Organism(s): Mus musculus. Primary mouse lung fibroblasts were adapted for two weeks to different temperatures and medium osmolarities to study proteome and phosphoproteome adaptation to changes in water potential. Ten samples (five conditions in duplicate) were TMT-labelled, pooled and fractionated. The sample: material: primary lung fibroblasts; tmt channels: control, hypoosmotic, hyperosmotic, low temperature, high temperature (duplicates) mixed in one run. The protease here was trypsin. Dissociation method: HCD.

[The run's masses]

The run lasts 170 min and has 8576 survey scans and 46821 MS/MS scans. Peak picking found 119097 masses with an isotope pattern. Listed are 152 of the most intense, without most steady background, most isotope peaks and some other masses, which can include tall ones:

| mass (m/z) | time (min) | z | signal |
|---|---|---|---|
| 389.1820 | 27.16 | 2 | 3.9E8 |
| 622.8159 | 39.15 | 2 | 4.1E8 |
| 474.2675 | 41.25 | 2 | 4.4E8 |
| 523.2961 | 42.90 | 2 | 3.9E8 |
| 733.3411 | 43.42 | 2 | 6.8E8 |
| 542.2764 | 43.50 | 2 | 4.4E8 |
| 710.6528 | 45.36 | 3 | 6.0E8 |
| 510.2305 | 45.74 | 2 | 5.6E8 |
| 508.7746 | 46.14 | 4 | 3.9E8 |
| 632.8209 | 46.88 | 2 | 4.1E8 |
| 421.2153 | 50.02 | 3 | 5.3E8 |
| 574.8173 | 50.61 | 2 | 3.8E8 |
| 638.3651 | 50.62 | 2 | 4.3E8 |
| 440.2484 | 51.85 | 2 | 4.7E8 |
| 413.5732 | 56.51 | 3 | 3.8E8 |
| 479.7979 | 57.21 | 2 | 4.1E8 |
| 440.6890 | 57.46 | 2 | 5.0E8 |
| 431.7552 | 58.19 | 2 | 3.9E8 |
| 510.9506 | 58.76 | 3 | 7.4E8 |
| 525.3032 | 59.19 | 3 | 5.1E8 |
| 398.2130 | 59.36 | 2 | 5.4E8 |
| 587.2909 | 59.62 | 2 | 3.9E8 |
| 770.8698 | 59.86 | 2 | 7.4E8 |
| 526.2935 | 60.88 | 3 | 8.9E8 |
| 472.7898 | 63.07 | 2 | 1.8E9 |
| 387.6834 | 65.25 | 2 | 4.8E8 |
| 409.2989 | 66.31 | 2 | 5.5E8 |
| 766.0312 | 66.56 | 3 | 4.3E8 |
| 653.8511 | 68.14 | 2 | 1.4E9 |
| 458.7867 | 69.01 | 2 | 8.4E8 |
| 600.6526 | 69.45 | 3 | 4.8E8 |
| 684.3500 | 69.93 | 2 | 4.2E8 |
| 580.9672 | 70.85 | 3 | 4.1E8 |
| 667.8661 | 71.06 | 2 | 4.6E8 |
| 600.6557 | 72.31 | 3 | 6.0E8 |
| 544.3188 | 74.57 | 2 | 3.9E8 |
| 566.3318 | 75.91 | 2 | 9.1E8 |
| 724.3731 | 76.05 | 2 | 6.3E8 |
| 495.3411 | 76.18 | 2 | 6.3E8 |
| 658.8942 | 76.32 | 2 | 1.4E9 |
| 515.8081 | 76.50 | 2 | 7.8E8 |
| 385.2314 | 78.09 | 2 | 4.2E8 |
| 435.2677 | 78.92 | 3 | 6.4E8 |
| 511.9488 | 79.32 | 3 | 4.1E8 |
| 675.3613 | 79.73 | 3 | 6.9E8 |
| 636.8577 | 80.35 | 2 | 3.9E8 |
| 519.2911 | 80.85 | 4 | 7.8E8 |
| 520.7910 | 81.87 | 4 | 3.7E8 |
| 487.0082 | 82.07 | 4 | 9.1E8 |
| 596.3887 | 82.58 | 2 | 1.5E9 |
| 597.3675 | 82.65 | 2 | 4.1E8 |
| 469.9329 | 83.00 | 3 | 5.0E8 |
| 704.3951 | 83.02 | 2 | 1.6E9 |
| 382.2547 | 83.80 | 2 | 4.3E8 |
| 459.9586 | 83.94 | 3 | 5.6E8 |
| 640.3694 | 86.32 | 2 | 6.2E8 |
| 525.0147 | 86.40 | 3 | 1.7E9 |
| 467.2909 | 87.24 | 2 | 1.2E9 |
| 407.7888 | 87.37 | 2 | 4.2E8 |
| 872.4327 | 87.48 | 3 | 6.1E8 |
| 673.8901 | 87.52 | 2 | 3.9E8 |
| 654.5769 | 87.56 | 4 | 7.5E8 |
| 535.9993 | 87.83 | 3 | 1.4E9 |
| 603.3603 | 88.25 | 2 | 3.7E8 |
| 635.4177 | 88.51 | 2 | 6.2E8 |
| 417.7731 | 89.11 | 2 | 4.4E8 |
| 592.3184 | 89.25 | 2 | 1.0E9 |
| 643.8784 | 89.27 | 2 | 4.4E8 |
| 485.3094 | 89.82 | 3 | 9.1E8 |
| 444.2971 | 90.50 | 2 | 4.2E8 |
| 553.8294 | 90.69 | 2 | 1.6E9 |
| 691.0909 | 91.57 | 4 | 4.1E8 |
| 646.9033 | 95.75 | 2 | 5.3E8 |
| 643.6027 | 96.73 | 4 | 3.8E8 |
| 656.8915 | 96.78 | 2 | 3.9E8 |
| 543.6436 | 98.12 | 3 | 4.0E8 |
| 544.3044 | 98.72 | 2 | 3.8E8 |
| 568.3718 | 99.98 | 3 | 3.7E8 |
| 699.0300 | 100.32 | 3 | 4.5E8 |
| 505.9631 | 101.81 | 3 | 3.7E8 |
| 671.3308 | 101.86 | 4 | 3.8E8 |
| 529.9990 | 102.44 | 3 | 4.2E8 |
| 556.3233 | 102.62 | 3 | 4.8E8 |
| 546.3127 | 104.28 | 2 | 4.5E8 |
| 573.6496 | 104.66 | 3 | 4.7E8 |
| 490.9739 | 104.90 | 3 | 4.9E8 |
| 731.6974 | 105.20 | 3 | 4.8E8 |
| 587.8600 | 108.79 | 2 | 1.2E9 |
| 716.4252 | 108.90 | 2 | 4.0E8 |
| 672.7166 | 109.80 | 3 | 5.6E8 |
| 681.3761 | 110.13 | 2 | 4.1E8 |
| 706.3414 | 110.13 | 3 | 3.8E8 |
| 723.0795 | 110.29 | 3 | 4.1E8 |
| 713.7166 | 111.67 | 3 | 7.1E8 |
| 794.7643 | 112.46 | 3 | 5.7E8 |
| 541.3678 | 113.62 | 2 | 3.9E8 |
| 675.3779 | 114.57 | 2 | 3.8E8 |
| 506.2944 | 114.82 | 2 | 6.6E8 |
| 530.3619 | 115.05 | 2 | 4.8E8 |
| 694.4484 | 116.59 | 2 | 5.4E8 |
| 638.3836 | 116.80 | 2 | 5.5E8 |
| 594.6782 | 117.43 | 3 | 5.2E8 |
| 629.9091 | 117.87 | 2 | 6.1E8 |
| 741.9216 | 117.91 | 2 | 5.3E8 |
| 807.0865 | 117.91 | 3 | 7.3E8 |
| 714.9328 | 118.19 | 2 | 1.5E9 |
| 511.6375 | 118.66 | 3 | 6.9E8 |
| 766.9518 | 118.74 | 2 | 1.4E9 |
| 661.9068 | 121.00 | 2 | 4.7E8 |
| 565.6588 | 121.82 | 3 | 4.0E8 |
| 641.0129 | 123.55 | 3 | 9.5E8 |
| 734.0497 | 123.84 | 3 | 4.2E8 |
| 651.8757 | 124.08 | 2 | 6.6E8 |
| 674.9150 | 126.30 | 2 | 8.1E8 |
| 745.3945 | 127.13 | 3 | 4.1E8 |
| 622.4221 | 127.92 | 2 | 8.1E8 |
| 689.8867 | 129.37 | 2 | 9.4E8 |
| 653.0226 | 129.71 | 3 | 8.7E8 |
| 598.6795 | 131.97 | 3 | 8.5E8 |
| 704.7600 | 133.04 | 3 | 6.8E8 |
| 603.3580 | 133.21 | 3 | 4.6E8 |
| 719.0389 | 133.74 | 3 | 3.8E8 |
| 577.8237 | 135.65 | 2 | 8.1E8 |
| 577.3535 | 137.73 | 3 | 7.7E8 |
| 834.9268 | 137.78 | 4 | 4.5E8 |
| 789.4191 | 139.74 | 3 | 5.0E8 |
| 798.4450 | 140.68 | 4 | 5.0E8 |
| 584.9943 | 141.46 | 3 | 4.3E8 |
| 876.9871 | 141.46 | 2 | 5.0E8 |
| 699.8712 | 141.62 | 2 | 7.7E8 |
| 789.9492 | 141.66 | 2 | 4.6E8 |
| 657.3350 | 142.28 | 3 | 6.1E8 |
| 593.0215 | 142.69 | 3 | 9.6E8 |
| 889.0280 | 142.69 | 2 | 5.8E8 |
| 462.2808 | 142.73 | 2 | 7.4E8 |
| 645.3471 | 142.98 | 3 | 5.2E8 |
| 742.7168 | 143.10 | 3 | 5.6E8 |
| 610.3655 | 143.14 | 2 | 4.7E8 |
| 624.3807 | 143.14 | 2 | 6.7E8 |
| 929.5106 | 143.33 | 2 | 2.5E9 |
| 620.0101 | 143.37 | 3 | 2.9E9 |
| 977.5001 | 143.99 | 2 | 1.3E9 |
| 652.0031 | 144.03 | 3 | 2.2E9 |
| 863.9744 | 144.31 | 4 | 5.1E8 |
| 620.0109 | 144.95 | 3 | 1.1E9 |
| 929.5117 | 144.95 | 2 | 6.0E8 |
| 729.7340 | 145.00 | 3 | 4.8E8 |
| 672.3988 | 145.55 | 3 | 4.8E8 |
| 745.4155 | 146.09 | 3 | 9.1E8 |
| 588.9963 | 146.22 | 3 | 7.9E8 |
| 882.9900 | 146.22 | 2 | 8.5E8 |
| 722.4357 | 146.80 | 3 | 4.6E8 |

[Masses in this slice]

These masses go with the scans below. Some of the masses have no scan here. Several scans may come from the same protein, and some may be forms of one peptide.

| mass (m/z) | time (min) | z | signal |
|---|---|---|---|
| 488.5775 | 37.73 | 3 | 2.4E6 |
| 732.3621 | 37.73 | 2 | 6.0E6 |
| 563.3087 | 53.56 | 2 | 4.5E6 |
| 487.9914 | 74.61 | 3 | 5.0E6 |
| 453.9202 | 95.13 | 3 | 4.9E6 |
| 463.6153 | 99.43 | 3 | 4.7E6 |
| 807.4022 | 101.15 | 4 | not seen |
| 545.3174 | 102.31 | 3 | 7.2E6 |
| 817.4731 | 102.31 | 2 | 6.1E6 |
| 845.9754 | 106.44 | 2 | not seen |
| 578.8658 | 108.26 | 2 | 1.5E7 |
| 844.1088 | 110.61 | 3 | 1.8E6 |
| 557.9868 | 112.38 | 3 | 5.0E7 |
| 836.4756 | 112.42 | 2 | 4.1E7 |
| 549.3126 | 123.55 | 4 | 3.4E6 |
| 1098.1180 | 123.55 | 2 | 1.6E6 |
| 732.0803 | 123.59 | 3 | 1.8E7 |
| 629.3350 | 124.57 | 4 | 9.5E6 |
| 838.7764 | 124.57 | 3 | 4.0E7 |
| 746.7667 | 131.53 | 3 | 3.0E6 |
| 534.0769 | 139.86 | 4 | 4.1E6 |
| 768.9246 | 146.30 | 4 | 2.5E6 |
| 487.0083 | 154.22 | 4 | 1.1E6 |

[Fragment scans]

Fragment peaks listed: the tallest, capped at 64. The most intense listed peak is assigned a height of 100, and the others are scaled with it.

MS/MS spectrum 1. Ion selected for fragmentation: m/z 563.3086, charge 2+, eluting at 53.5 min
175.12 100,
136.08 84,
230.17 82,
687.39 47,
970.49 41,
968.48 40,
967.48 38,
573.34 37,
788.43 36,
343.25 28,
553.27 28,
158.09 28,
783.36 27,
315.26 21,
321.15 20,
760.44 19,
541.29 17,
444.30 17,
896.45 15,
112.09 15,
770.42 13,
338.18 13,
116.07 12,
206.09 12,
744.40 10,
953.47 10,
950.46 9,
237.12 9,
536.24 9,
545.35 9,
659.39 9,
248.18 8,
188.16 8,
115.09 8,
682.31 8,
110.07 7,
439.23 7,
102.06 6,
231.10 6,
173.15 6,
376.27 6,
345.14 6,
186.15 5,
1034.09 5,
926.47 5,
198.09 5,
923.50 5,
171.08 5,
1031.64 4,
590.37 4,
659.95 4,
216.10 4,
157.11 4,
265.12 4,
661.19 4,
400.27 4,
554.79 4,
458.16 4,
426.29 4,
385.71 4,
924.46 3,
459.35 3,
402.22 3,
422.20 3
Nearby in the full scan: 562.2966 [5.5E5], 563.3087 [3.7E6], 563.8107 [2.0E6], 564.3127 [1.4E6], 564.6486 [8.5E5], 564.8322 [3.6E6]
Peak assignments: 175.12 y1 | 338.18 y2 | 439.23 y3 | 553.27 y4 | 682.31 y5 | 783.36 y6 | 343.25 b1 | 444.30 b2 | 573.34 b3 | 687.39 b4 | 788.43 b5 | 157.11 y1-H2O | 158.09 y1-NH3 | 321.15 y2-NH3 | 422.20 y3-NH3 | 536.24 y4-NH3 | 426.29 b2-H2O | 770.42 b5-H2O | 315.26 a1 | 545.35 a3 | 659.39 a4 | 760.44 a5 | 554.79 parent-NH3^2+ | 198.09 int(NT-H2O) | 216.10 int(NT) | 231.10 int(TE) | 237.12 int(TY-CO) | 265.12 int(TY) | 345.14 int(TEN) | 102.06 imm E | 112.09 imm R-NH3 | 136.08 imm Y | 230.17 whole tag
Interpretation: (tmt)-LTENTYR
Confidence: 0.99
Other contenders: none in contention
Protein: BAR/IMD domain-containing adapter protein 2-like 1 (Baiap2l1, Q9DBJ3)

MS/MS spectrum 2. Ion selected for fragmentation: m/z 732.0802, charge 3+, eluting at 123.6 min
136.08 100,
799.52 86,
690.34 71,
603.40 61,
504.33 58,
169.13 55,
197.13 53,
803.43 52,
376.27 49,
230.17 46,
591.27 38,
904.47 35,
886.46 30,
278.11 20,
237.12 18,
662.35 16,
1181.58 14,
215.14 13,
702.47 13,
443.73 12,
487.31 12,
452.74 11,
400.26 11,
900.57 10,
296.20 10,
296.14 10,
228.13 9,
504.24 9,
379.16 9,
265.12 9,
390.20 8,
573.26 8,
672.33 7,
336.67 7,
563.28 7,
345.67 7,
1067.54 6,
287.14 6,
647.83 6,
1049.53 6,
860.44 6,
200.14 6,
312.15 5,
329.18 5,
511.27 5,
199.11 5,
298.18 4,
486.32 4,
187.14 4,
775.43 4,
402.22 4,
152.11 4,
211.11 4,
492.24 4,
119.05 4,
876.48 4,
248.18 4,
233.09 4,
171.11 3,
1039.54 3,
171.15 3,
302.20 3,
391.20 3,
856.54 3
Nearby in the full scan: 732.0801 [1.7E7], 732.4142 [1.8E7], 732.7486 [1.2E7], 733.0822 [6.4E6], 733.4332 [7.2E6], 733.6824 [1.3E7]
Peak assignments: 376.27 y1 | 504.33 y2 | 603.40 y3 | 302.20 y3^2+ | 702.47 y4 | 799.52 y5 | 400.26 y5^2+ | 900.57 y6 | 390.20 b1 | 504.24 b2 | 591.27 b3 | 690.34 b4 | 803.43 b5 | 904.47 b6 | 1067.54 b7 | 1181.58 b8 | 486.32 y2-H2O | 487.31 y2-NH3 | 573.26 b3-H2O | 672.33 b4-H2O | 886.46 b6-H2O | 1049.53 b7-H2O | 563.28 a3 | 662.35 a4 | 775.43 a5 | 876.48 a6 | 1039.54 a7 | 169.13 int(PV-CO) | 171.11 int(TP-CO) | 187.14 int(LT-CO) | 197.13 int(PV) | 199.11 int(TP) | 200.14 int(NL-CO) | 215.14 int(LT) | 228.13 int(NL) | 237.12 int(TY-CO) | 265.12 int(TY) | 278.11 int(YN) | 296.20 int(PVV) | 298.18 int(TPV) | 329.18 int(NLT) | 379.16 int(TYN) | 391.20 int(YNL) | 492.24 int(LTYN) | 136.08 imm Y | 230.17 whole tag
Interpretation: (tmt)-C(cam)NSVLTYNLTPVVQK(tmt)
Confidence: 0.99
Other contenders: none in contention
Protein: Lysosome-associated membrane glycoprotein 2 (Lamp2, P17047)

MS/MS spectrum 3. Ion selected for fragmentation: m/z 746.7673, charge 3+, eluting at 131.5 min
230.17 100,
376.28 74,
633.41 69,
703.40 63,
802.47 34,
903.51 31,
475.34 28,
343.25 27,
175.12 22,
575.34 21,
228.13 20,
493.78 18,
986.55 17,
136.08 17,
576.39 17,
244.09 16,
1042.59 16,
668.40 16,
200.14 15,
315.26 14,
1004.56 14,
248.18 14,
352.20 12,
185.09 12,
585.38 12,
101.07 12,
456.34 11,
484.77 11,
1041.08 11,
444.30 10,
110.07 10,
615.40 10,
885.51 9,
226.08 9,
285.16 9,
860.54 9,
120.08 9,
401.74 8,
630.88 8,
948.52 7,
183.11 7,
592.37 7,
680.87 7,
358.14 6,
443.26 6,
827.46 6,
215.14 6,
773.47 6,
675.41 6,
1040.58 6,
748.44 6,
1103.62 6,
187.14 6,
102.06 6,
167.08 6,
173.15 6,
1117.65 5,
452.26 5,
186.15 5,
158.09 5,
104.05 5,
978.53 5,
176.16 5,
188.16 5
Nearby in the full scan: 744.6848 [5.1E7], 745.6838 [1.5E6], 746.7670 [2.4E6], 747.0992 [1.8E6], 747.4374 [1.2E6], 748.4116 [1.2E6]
Peak assignments: 175.12 y1 | 903.51 y7 | 630.88 y8^2+ | 827.46 y11^2+ | 948.52 y13^2+ | 343.25 b1 | 456.34 b2 | 585.38 b3 | 748.44 b4 | 978.53 b6 | 668.40 b7^2+ | 773.47 b9^2+ | 158.09 y1-NH3 | 315.26 a1 | 101.07 imm Q | 102.06 imm E | 136.08 imm Y | 230.17 whole tag
Interpretation: (tmt)-LLEYTEK(tmt)PLYQNLR
Confidence: 0.99
Other contenders: none in contention
Protein: Serine/threonine-protein kinase VRK1 (Vrk1, Q80X41)

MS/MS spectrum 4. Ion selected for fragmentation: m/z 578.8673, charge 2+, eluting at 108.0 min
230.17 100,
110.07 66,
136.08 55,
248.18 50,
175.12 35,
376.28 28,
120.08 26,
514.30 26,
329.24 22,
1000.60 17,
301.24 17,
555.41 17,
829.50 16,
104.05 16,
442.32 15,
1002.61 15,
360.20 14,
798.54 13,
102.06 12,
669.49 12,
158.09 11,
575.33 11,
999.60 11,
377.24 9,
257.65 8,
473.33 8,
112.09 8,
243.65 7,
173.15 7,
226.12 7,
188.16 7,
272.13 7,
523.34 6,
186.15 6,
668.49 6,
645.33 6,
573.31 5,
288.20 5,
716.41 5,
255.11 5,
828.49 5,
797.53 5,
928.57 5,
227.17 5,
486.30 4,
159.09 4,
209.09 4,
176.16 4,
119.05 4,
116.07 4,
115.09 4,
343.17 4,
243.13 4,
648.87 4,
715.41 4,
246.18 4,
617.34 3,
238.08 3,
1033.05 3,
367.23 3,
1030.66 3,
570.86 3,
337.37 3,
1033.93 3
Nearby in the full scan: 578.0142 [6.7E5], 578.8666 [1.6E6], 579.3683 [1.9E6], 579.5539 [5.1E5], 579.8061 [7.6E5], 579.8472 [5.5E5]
Peak assignments: 175.12 y1 | 360.20 y3 | 715.41 y6 | 828.49 y7 | 329.24 b1 | 442.32 b2 | 555.41 b3 | 668.49 b4 | 797.53 b5 | 158.09 y1-NH3 | 272.13 y2-NH3 | 343.17 y3-NH3 | 301.24 a1 | 102.06 imm E | 112.09 imm R-NH3 | 230.17 whole tag
Interpretation: (tmt)-VLLLEANR
Confidence: 0.99
Other contenders: none in contention
Protein: Isoform 2 of CAP-Gly domain-containing linker protein 2 (Clip2, Q9Z0H8-2) (or a close relative)

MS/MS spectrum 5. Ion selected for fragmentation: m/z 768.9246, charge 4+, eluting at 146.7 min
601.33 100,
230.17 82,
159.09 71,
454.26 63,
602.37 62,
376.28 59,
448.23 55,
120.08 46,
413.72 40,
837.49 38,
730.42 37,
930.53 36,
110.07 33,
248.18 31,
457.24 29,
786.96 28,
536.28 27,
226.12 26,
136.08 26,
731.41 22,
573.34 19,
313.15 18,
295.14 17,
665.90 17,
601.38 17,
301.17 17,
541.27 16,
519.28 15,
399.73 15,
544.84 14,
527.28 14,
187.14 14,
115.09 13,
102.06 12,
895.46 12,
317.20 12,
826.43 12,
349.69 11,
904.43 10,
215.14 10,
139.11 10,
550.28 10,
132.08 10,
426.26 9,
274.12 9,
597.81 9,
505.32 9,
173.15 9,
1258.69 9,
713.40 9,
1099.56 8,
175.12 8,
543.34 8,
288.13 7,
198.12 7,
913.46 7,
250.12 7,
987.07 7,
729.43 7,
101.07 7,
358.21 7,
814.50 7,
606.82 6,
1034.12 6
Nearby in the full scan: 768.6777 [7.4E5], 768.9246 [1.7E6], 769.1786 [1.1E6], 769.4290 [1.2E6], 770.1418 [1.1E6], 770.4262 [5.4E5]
Peak assignments: 376.28 y1 | 505.32 y2 | 602.37 y3 | 731.41 y4 | 544.84 y5^2+ | 601.38 y6^2+ | 665.90 y7^2+ | 730.42 y8^2+ | 786.96 y9^2+ | 837.49 y10^2+ | 930.53 y11^2+ | 987.07 y12^2+ | 317.20 b1 | 454.26 b2 | 601.33 b3 | 301.17 b3^2+ | 349.69 b4^2+ | 826.43 b5 | 413.72 b5^2+ | 913.46 b6 | 457.24 b6^2+ | 1099.56 b7 | 550.28 b7^2+ | 606.82 b8^2+ | 713.40 y4-H2O | 895.46 b6-H2O | 448.23 b6-H2O^2+ | 541.27 b7-H2O^2+ | 597.81 b8-H2O^2+ | 426.26 a2 | 573.34 a3 | 187.14 int(TI-CO) | 198.12 int(PQ-CO) | 215.14 int(TI) | 226.12 int(PQ) | 274.12 int(SW) | 288.13 int(WT) | 295.14 int(PQS-H2O) | 313.15 int(PQS) | 729.43 int(EELK(tmt)) | 101.07 imm Q | 102.06 imm E | 110.07 imm H | 120.08 imm F | 159.09 imm W | 230.17 whole tag
Interpretation: (tmt)-SHFPQSWLWTIEELK(tmt)EPEK(tmt) selected as M+1
Confidence: 0.99
Other contenders: none in contention
Protein: Complement C3 (C3, P01027)

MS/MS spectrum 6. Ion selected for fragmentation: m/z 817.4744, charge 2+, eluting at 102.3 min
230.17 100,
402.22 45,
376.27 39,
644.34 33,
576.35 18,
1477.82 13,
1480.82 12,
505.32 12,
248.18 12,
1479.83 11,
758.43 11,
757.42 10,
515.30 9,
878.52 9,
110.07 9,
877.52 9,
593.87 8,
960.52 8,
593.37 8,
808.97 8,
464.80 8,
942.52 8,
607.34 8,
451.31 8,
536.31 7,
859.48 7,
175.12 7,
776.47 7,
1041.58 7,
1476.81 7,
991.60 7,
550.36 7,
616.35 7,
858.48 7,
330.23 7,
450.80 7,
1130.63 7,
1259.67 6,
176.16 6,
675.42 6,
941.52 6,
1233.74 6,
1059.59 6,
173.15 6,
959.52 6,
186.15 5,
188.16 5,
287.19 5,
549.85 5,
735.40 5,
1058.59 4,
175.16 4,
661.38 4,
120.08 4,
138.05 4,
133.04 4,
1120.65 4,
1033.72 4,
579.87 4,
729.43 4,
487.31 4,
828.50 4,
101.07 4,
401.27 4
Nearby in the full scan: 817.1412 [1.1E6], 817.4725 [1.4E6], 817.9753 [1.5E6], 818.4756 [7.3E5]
Peak assignments: 376.27 y1 | 505.32 y2 | 576.35 y3 | 675.42 y4 | 776.47 y5 | 877.52 y6 | 287.19 b1 | 402.22 b2 | 515.30 b3 | 644.34 b4 | 858.48 b6 | 959.52 b7 | 1058.59 b8 | 941.52 b7-H2O | 487.31 a3 | 616.35 a4 | 230.17 whole tag | 859.48 b6 M+1 | 878.52 y6 M+1 | 1059.59 b8 M+1
Interpretation: (tmt)-GDLELTTVAEK(tmt)
Confidence: 0.99
Other contenders: none in contention
Protein: Isoform 2 of CAP-Gly domain-containing linker protein 2 (Clip2, Q9Z0H8-2)

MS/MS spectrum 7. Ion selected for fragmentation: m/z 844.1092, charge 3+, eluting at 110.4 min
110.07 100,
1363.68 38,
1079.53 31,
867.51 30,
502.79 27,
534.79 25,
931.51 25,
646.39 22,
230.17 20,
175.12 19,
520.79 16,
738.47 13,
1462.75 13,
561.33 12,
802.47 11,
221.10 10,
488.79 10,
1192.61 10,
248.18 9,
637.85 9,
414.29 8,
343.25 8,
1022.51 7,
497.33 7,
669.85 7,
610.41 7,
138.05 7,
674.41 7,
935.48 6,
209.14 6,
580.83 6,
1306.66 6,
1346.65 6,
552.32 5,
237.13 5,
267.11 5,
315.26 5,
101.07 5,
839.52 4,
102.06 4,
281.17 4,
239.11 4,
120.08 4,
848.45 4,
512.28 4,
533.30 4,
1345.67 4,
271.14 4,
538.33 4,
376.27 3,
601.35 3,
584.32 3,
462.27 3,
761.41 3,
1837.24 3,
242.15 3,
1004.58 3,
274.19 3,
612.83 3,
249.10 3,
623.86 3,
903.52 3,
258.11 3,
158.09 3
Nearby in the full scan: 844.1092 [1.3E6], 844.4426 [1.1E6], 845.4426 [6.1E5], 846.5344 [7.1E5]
Peak assignments: 175.12 y1 | 274.19 y2 | 462.27 y4 | 533.30 y5 | 646.39 y6 | 761.41 y7 | 848.45 y8 | 935.48 y9 | 1022.51 y10 | 1079.53 y11 | 1192.61 y12 | 1306.66 y13 | 1363.68 y14 | 1462.75 y15 | 343.25 b1 | 414.29 b2 | 561.33 b3 | 674.41 b4 | 802.47 b5 | 931.51 b6 | 534.79 b7^2+ | 584.32 b8^2+ | 612.83 b9^2+ | 669.85 b10^2+ | 158.09 y1-NH3 | 1345.67 y14-H2O | 1346.65 y14-NH3 | 497.33 b3-CH4SO | 610.41 b4-CH4SO | 738.47 b5-CH4SO | 867.51 b6-CH4SO | 1004.58 b7-CH4SO | 315.26 a1 | 903.52 a6 | 209.14 int(HV-CO) | 237.13 int(HV) | 239.11 int(EH-CO) | 242.15 int(LQ) | 249.10 int(EH-H2O) | 258.11 int(QE) | 267.11 int(EH) | 271.14 int(VGN) | 101.07 imm Q | 102.06 imm E | 110.07 imm H | 230.17 whole tag
Interpretation: (tmt)-LAM(ox)LQEHVGNLGSSSDLASTVR
Confidence: 0.99
Other contenders: none in contention
Protein: Cytoskeleton-associated protein 4 (Ckap4, Q8BMK4)

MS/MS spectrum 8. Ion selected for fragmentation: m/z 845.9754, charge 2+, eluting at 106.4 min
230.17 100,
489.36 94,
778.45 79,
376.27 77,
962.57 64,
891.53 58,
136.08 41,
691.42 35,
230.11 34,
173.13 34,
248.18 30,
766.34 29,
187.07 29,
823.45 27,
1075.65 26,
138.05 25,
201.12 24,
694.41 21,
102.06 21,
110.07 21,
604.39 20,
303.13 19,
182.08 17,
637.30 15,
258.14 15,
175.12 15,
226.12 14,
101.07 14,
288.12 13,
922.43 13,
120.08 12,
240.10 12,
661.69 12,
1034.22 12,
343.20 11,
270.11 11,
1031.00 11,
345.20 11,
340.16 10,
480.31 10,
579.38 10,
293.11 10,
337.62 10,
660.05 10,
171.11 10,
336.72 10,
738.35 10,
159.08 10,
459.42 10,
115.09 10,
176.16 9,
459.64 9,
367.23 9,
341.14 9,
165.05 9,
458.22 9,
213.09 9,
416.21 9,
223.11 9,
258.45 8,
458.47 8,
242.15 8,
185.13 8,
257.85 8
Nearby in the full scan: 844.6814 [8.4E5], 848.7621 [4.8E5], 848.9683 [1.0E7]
Peak assignments: 376.27 y1 | 489.36 y2 | 604.39 y3 | 691.42 y4 | 778.45 y5 | 891.53 y6 | 962.57 y7 | 1075.65 y8 | 201.12 b2 | 258.14 b3 | 173.13 a2 | 270.11 int(GET-H2O) | 288.12 int(GET) | 343.20 int(TQL) | 101.07 imm Q | 102.06 imm E | 230.17 whole tag
Interpretation: SLGETQLALSSDLK(tmt)
Confidence: 0.99
Other contenders: none in contention
Protein: Cytoskeleton-associated protein 4 (Ckap4, Q8BMK4)

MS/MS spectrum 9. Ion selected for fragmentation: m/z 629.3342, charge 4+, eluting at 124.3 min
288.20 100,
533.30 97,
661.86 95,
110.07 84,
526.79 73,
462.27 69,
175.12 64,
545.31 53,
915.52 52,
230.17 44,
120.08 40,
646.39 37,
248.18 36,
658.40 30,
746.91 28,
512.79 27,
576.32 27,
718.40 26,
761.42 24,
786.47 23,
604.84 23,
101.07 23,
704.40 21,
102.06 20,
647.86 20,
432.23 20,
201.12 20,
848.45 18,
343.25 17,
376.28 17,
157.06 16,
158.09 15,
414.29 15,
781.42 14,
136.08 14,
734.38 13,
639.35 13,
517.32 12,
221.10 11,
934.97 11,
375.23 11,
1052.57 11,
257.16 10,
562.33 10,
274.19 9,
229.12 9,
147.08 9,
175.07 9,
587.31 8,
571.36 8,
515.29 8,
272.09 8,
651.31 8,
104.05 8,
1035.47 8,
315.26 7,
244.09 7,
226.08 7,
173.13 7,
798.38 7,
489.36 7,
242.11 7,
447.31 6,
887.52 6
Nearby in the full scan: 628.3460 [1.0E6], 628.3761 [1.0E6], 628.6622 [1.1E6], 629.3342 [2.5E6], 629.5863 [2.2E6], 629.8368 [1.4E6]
Compared with scan 7, the neutral mass is about 16.00 Da lighter. Recurring here: scan 7's b2, y1, y2, y4, y5, y6, y7 and y8. Shifted by that mass, divided by the ion's charge: that scan's b5 to 786.47, b6 to 915.52, b7^2+ to 526.79, b8^2+ to 576.32, b9^2+ to 604.84.
Peak assignments: 175.12 y1 | 274.19 y2 | 375.23 y3 | 462.27 y4 | 533.30 y5 | 646.39 y6 | 761.42 y7 | 848.45 y8 | 343.25 b1 | 414.29 b2 | 786.47 b5 | 915.52 b6 | 1052.57 b7 | 526.79 b7^2+ | 576.32 b8^2+ | 604.84 b9^2+ | 661.86 b10^2+ | 718.40 b11^2+ | 746.91 b12^2+ | 934.97 b16^2+ | 158.09 y1-NH3 | 257.16 y2-NH3 | 515.29 y5-H2O | 781.42 b13-H2O^2+ | 315.26 a1 | 887.52 a6 | 147.08 int(SS-CO) | 157.06 int(SS-H2O) | 173.13 int(TV-CO) | 175.07 int(SS) | 201.12 int(TV) | 229.12 int(DL) | 101.07 imm Q | 102.06 imm E | 104.05 imm M | 110.07 imm H | 230.17 whole tag
Interpretation: (tmt)-LAMLQEHVGNLGSSSDLASTVR
Confidence: 0.99
Other contenders: none in contention
Protein: Cytoskeleton-associated protein 4 (Ckap4, Q8BMK4)

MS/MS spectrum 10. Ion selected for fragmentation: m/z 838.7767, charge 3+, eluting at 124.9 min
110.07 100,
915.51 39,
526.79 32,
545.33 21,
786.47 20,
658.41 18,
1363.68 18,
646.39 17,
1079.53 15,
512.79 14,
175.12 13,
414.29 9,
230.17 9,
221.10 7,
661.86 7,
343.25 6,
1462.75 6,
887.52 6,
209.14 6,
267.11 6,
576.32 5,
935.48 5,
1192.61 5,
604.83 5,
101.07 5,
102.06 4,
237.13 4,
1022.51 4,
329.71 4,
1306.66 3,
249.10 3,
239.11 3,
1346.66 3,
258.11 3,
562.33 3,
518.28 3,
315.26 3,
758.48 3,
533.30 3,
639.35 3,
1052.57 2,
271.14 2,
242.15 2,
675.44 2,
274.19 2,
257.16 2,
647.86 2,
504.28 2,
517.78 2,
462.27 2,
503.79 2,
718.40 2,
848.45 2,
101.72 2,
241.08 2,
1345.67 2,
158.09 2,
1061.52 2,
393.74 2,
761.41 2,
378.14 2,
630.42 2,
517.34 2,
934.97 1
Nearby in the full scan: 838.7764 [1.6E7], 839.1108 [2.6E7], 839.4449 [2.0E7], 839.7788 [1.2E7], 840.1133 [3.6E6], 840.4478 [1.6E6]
The same neutral mass as scan 9, at another charge. Shared peaks include scan 9's b16^2+, y1, y2, y4, y5, y6, y7 and y8.
Peak assignments: 175.12 y1 | 274.19 y2 | 462.27 y4 | 533.30 y5 | 646.39 y6 | 761.41 y7 | 848.45 y8 | 935.48 y9 | 1022.51 y10 | 1079.53 y11 | 1192.61 y12 | 1306.66 y13 | 1363.68 y14 | 1462.75 y15 | 343.25 b1 | 414.29 b2 | 545.33 b3 | 658.41 b4 | 786.47 b5 | 915.51 b6 | 1052.57 b7 | 526.79 b7^2+ | 576.32 b8^2+ | 604.83 b9^2+ | 661.86 b10^2+ | 718.40 b11^2+ | 934.97 b16^2+ | 158.09 y1-NH3 | 257.16 y2-NH3 | 1061.52 y11-H2O | 1345.67 y14-H2O | 1346.66 y14-NH3 | 517.78 b7-H2O^2+ | 518.28 b7-NH3^2+ | 315.26 a1 | 517.34 a3 | 630.42 a4 | 758.48 a5 | 887.52 a6 | 209.14 int(HV-CO) | 237.13 int(HV) | 239.11 int(EH-CO) | 242.15 int(LQ) | 249.10 int(EH-H2O) | 258.11 int(QE) | 267.11 int(EH) | 271.14 int(VGN) | 101.07 imm Q | 102.06 imm E | 110.07 imm H | 230.17 whole tag
Interpretation: (tmt)-LAMLQEHVGNLGSSSDLASTVR
Confidence: 0.99
Other contenders: none in contention
Protein: Cytoskeleton-associated protein 4 (Ckap4, Q8BMK4)

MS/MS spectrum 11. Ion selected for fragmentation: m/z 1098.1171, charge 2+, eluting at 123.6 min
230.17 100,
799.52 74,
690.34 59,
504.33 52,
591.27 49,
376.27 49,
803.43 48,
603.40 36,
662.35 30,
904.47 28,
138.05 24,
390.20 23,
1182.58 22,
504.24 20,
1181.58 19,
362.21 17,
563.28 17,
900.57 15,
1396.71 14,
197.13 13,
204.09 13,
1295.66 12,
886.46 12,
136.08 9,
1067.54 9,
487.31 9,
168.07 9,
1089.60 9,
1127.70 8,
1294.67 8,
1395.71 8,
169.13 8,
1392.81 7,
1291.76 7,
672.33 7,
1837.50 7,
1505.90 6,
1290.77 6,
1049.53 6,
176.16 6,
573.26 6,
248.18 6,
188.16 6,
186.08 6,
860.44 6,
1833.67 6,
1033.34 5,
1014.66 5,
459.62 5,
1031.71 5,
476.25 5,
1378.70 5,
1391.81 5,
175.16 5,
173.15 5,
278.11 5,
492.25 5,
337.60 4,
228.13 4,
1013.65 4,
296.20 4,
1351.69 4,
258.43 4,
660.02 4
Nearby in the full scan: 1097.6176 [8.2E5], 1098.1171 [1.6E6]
Peak assignments: 376.27 y1 | 504.33 y2 | 603.40 y3 | 799.52 y5 | 900.57 y6 | 1013.65 y7 | 1127.70 y8 | 1290.77 y9 | 1391.81 y10 | 390.20 b1 | 504.24 b2 | 591.27 b3 | 690.34 b4 | 803.43 b5 | 904.47 b6 | 1067.54 b7 | 1181.58 b8 | 1294.67 b9 | 1395.71 b10 | 487.31 y2-NH3 | 573.26 b3-H2O | 672.33 b4-H2O | 886.46 b6-H2O | 1049.53 b7-H2O | 362.21 a1 | 476.25 a2 | 563.28 a3 | 662.35 a4 | 169.13 int(PV-CO) | 197.13 int(PV) | 228.13 int(NL) | 278.11 int(YN) | 296.20 int(PVV) | 492.25 int(LTYN) | 136.08 imm Y | 230.17 whole tag | 1014.66 y7 M+1 | 1182.58 b8 M+1 | 1291.76 y9 M+1 | 1295.66 b9 M+1 | 1392.81 y10 M+1 | 1396.71 b10 M+1
Interpretation: (tmt)-C(cam)NSVLTYNLTPVVQK(tmt) selected as M+1
Confidence: 0.99
Other contenders: none in contention
Protein: Lysosome-associated membrane glycoprotein 2 (Lamp2, P17047)

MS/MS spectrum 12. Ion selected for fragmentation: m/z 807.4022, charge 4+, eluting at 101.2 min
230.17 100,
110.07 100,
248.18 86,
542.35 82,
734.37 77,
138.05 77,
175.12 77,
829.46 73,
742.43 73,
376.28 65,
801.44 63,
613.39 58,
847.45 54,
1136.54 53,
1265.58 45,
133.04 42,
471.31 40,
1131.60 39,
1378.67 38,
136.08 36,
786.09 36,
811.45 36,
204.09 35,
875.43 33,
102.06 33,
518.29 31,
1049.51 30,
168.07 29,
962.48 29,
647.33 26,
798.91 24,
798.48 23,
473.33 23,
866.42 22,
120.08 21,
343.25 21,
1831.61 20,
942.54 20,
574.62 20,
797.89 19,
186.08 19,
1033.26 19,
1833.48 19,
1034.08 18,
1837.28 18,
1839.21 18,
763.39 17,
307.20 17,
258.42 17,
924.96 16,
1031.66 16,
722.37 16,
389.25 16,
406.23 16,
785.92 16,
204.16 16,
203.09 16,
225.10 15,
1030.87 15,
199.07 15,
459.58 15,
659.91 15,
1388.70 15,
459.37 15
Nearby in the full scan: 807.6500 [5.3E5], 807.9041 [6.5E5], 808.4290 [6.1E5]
Peak assignments: 175.12 y1 | 389.25 y3 | 518.29 y4 | 647.33 y5 | 734.37 y6 | 847.45 y7 | 962.48 y8 | 1049.51 y9 | 1136.54 y10 | 1265.58 y11 | 1378.67 y12 | 343.25 b1 | 471.31 b2 | 542.35 b3 | 613.39 b4 | 742.43 b5 | 829.46 b6 | 942.54 b7 | 1388.70 b11 | 763.39 b12^2+ | 875.43 b14^2+ | 924.96 b15^2+ | 811.45 b6-H2O | 797.89 b13-H2O^2+ | 866.42 b14-H2O^2+ | 225.10 int(HS) | 102.06 imm E | 110.07 imm H | 133.04 imm C(cam) | 230.17 whole tag
Interpretation: (tmt)-LQAAESLC(cam)SAQHSHVIESSDLSEETIR
Confidence: 0.99
Other contenders: none in contention
Protein: Isoform 2 of CAP-Gly domain-containing linker protein 2 (Clip2, Q9Z0H8-2) (or a close relative)

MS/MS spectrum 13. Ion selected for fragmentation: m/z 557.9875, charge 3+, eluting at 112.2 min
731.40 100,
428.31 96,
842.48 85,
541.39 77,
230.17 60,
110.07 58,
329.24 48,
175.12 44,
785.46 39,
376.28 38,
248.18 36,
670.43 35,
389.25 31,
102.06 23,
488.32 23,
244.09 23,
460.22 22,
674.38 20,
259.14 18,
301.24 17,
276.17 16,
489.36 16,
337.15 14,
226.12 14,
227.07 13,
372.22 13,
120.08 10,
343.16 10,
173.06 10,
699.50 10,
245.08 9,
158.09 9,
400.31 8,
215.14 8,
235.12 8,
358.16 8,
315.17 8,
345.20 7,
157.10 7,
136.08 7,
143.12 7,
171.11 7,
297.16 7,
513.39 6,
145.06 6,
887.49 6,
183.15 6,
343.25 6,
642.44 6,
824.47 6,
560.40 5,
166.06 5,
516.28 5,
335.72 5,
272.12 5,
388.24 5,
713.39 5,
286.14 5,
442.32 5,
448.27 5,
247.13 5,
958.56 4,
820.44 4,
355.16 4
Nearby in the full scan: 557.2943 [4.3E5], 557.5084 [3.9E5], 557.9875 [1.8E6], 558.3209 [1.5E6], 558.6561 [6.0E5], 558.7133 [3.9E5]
Peak assignments: 175.12 y1 | 276.17 y2 | 389.25 y3 | 488.32 y4 | 674.38 y6 | 731.40 y7 | 887.49 y9 | 329.24 b1 | 428.31 b2 | 541.39 b3 | 670.43 b4 | 785.46 b5 | 842.48 b6 | 158.09 y1-NH3 | 259.14 y2-NH3 | 372.22 y3-NH3 | 713.39 y7-H2O | 824.47 b6-H2O | 301.24 a1 | 400.31 a2 | 513.39 a3 | 642.44 a4 | 143.12 int(AV-CO) | 145.06 int(DG-CO) | 157.10 int(GV) | 171.11 int(AV) | 173.06 int(DG) | 215.14 int(LT) | 227.07 int(ED-H2O) | 244.09 int(GDA) | 245.08 int(ED) | 272.12 int(DGV) | 286.14 int(DAV) | 343.16 int(VGDA) | 358.16 int(IED) | 102.06 imm E | 230.17 whole tag
Interpretation: (tmt)-VVIEDGVGDAVLTR
Confidence: 0.99
Other contenders: none in contention
Protein: Complement C3 (C3, P01027)

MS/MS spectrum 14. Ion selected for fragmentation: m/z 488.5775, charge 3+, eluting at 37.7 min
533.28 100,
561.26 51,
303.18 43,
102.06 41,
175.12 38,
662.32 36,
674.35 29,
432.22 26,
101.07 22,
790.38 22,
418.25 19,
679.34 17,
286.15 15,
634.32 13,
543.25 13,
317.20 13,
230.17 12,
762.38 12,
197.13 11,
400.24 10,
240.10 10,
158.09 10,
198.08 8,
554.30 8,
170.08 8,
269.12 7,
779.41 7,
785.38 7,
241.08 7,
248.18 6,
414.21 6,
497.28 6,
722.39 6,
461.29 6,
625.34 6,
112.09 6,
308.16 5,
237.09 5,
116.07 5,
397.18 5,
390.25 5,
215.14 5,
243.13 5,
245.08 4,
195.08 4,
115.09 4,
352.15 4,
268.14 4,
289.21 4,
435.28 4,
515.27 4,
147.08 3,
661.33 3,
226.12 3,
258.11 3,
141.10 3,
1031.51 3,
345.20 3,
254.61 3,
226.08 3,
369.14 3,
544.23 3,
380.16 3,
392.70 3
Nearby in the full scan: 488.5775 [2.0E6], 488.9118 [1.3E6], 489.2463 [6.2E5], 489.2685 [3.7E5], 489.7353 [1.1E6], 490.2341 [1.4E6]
Peak assignments: 175.12 y1 | 303.18 y2 | 432.22 y3 | 561.26 y4 | 674.35 y5 | 317.20 b1 | 418.25 b2 | 533.28 b3 | 662.32 b4 | 790.38 b5 | 158.09 y1-NH3 | 286.15 y2-NH3 | 414.21 y3-H2O | 543.25 y4-H2O | 544.23 y4-NH3 | 785.38 y6-NH3 | 392.70 y6-H2O^2+ | 400.24 b2-H2O | 515.27 b3-H2O | 289.21 a1 | 390.25 a2 | 634.32 a4 | 762.38 a5 | 215.14 int(LE-CO) | 240.10 int(EQ-H2O) | 243.13 int(LE) | 245.08 int(DE) | 258.11 int(EQ) | 101.07 imm Q | 102.06 imm E | 112.09 imm R-NH3 | 230.17 whole tag
Interpretation: (tmt)-STDEQLEEQR
Confidence: 0.99
Other contenders: none in contention
Protein: Potassium channel tetramerisation domain containing 17 (Kctd17, E0CYQ0)

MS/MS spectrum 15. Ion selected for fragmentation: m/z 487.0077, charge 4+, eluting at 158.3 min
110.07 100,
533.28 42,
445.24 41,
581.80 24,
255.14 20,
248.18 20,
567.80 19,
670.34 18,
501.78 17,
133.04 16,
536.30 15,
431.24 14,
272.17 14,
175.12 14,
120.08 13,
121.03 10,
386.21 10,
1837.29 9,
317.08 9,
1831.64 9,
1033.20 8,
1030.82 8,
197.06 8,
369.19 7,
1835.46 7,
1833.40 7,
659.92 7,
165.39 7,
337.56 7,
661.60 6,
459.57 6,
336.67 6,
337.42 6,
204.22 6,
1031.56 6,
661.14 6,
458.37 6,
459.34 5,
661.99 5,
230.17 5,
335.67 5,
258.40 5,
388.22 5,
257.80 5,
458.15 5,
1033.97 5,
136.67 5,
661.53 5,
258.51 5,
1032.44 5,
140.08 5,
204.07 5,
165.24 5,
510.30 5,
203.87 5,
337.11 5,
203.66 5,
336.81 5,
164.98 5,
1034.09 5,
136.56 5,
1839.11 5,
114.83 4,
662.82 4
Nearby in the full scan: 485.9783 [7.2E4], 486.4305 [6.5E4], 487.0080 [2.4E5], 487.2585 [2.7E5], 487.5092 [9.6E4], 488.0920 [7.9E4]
Peak assignments: no assignments
Interpretation: no reliable match

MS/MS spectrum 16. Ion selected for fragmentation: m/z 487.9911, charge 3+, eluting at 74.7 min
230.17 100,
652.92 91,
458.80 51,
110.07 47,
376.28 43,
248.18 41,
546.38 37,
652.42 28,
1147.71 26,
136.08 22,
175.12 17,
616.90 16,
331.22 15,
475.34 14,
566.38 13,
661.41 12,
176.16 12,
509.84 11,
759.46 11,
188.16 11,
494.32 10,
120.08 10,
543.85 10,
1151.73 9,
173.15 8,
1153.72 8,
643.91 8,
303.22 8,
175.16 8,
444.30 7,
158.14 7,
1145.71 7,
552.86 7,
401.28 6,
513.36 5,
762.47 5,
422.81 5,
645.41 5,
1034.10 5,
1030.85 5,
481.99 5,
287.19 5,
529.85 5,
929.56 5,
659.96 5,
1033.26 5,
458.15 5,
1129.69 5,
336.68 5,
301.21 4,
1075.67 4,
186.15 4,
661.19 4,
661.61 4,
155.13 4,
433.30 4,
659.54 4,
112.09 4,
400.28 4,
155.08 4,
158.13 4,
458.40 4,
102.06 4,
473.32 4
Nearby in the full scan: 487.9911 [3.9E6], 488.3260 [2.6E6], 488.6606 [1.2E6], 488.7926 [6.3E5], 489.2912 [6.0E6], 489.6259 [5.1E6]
Peak assignments: 376.28 y1 | 475.34 y2 | 546.38 y3 | 661.41 y4 | 509.84 y5^2+ | 566.38 y6^2+ | 331.22 b1 | 444.30 b2 | 401.28 b3^2+ | 458.80 b4^2+ | 494.32 b5^2+ | 543.85 b6^2+ | 303.22 a1 | 481.99 parent-H2O^3+ | 230.17 whole tag
Interpretation: (tmt)-TLK(tmt)DAVK(tmt)
Confidence: 0.99
Other contenders: none in contention
Protein: Cytoskeleton-associated protein 4 (Ckap4, Q8BMK4)

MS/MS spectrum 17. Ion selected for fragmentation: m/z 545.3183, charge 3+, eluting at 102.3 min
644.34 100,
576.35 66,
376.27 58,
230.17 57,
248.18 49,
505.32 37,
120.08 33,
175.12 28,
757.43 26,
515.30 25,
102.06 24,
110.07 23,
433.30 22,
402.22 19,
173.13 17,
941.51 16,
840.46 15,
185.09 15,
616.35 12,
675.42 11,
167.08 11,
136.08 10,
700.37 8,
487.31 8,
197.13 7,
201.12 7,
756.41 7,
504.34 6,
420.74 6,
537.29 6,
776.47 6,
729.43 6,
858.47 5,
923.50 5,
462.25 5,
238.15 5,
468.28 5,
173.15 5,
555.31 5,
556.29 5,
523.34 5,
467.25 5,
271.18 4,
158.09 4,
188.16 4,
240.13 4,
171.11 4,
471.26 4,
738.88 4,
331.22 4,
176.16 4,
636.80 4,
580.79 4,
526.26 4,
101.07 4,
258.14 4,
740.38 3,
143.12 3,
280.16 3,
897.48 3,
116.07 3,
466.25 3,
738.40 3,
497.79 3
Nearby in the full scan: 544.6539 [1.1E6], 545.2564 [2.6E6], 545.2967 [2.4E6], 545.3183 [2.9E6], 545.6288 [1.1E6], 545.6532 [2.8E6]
Same neutral mass as scan 6, in a different charge state and at about the same time. Recurring here: scan 6's b3, b4, b6, y1, y2, y3, y4 and y5.
Peak assignments: 376.27 y1 | 505.32 y2 | 576.35 y3 | 675.42 y4 | 776.47 y5 | 402.22 b2 | 515.30 b3 | 644.34 b4 | 757.43 b5 | 858.47 b6 | 280.16 y3-NH3^2+ | 840.46 b6-H2O | 941.51 b7-H2O | 487.31 a3 | 616.35 a4 | 729.43 a5 | 143.12 int(VA-CO) | 171.11 int(VA) | 173.13 int(TV-CO) | 201.12 int(TV) | 102.06 imm E | 230.17 whole tag
Interpretation: (tmt)-GDLELTTVAEK(tmt)
Confidence: 0.99
Other contenders: none in contention
Protein: Isoform 2 of CAP-Gly domain-containing linker protein 2 (Clip2, Q9Z0H8-2)

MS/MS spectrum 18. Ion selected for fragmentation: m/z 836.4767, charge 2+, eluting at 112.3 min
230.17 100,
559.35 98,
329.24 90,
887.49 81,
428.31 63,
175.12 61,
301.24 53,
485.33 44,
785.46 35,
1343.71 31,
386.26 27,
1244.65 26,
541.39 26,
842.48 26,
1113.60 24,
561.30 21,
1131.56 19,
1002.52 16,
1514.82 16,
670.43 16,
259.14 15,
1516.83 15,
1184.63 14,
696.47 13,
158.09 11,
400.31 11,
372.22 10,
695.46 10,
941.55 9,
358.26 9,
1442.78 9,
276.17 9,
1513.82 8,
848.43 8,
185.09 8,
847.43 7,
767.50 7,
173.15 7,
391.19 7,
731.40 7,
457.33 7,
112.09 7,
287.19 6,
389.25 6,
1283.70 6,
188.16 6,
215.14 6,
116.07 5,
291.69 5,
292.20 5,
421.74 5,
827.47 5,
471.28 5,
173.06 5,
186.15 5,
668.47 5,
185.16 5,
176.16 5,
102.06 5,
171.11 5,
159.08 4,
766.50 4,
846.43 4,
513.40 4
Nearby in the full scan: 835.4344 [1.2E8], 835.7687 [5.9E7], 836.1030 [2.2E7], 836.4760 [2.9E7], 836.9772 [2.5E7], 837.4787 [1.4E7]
Same neutral mass as scan 13, in a different charge state and at about the same time. Shared peaks include scan 13's b4, b5, b6, y1, y2, y3, y7 and y9.
Peak assignments: 175.12 y1 | 276.17 y2 | 389.25 y3 | 559.35 y5 | 731.40 y7 | 887.49 y9 | 1002.52 y10 | 1131.56 y11 | 1244.65 y12 | 1343.71 y13 | 329.24 b1 | 428.31 b2 | 541.39 b3 | 670.43 b4 | 785.46 b5 | 842.48 b6 | 941.55 b7 | 1113.60 b9 | 1184.63 b10 | 1283.70 b11 | 158.09 y1-NH3 | 259.14 y2-NH3 | 372.22 y3-NH3 | 301.24 a1 | 400.31 a2 | 513.40 a3 | 827.47 parent-H2O^2+ | 171.11 int(AV) | 173.06 int(DG) | 215.14 int(LT) | 102.06 imm E | 112.09 imm R-NH3 | 230.17 whole tag
Interpretation: (tmt)-VVIEDGVGDAVLTR
Confidence: 0.99
Other contenders: none in contention
Protein: Complement C3 (C3, P01027)

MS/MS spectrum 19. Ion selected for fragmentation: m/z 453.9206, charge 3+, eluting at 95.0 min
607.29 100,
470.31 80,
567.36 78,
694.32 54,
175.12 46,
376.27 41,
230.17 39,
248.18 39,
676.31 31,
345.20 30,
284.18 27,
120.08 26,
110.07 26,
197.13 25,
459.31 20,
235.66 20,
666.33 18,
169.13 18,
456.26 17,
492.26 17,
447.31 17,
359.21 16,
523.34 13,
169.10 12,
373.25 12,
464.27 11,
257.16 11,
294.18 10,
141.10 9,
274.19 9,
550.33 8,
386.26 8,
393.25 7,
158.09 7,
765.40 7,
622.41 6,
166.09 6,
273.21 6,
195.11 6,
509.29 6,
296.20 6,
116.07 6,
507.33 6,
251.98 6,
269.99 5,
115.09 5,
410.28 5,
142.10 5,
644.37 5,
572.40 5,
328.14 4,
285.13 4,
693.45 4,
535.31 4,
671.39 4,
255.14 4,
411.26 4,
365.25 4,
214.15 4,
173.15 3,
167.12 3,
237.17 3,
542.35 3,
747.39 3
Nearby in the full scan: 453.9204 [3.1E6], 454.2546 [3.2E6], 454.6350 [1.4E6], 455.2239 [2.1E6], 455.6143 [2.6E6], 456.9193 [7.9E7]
Peak assignments: 175.12 y1 | 274.19 y2 | 373.25 y3 | 470.31 y4 | 235.66 y4^2+ | 567.36 y5 | 284.18 y5^2+ | 345.20 b1 | 492.26 b2 | 607.29 b3 | 694.32 b4 | 158.09 y1-NH3 | 257.16 y2-NH3 | 550.33 y5-NH3 | 676.31 b4-H2O | 464.27 a2 | 666.33 a4 | 167.12 int(PP-CO) | 169.13 int(VP-CO) | 195.11 int(PP) | 197.13 int(VP) | 294.18 int(VPP) | 296.20 int(PVV) | 393.25 int(VPPV) | 120.08 imm F | 230.17 whole tag
Interpretation: (tmt)-DFDSVPPVVR
Confidence: 0.99
Other contenders: none in contention
Protein: Complement C3 (C3, P01027)

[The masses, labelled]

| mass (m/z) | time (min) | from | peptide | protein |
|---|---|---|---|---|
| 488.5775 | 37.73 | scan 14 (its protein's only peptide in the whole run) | (tmt)-STDEQLEEQR | Kctd17 (rests on one peptide) |
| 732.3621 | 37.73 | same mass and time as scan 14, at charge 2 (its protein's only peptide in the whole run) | (tmt)-STDEQLEEQR | Kctd17 (rests on one peptide) |
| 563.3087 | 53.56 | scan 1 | (tmt)-LTENTYR | Baiap2l1 |
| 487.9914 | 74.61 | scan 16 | (tmt)-TLK(tmt)DAVK(tmt) | Ckap4 |
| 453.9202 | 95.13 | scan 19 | (tmt)-DFDSVPPVVR | C3 |
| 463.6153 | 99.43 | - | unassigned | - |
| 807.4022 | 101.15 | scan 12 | (tmt)-LQAAESLC(cam)SAQHSHVIESSDLSEETIR | Clip2 (or a close relative) |
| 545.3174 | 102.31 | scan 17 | (tmt)-GDLELTTVAEK(tmt) | Clip2 |
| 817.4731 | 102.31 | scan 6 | (tmt)-GDLELTTVAEK(tmt) | Clip2 |
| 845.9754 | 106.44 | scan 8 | SLGETQLALSSDLK(tmt) | Ckap4 |
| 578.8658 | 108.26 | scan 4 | (tmt)-VLLLEANR | Clip2 (or a close relative) |
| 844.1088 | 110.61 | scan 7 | (tmt)-LAM(ox)LQEHVGNLGSSSDLASTVR | Ckap4 |
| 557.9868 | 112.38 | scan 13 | (tmt)-VVIEDGVGDAVLTR | C3 |
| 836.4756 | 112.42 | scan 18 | (tmt)-VVIEDGVGDAVLTR | C3 |
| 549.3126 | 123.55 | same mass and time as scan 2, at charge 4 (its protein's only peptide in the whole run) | (tmt)-C(cam)NSVLTYNLTPVVQK(tmt) | Lamp2 (rests on one peptide) |
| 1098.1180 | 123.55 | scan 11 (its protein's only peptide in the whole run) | (tmt)-C(cam)NSVLTYNLTPVVQK(tmt) selected as M+1 | Lamp2 (rests on one peptide) |
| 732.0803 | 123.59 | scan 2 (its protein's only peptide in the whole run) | (tmt)-C(cam)NSVLTYNLTPVVQK(tmt) | Lamp2 (rests on one peptide) |
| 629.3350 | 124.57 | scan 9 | (tmt)-LAMLQEHVGNLGSSSDLASTVR | Ckap4 |
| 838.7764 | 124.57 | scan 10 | (tmt)-LAMLQEHVGNLGSSSDLASTVR | Ckap4 |
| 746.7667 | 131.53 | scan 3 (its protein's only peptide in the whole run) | (tmt)-LLEYTEK(tmt)PLYQNLR | Vrk1 (rests on one peptide) |
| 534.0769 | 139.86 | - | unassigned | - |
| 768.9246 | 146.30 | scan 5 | (tmt)-SHFPQSWLWTIEELK(tmt)EPEK(tmt) selected as M+1 | C3 |
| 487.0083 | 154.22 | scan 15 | unassigned | - |

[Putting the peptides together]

- Scans 4, 6, 12 and 17: 3 peptides of Isoform 2 of CAP-Gly domain-containing linker protein 2 (Clip2, Q9Z0H8-2). These scans cover residues 458-468, 760-786 and 880-887 of its 1012 residues. 2 of the peptides could also come from a close relative.
- Scans 5, 13, 18 and 19: 3 peptides of Complement C3 (C3, P01027). These scans cover residues 292-305, 765-783 and 1245-1254 of its 1663 residues.
- Scans 7, 8, 9, 10 and 16: 3 peptides of Cytoskeleton-associated protein 4 (Ckap4, Q8BMK4). These scans cover residues 268-274 and 428-463 of its 575 residues.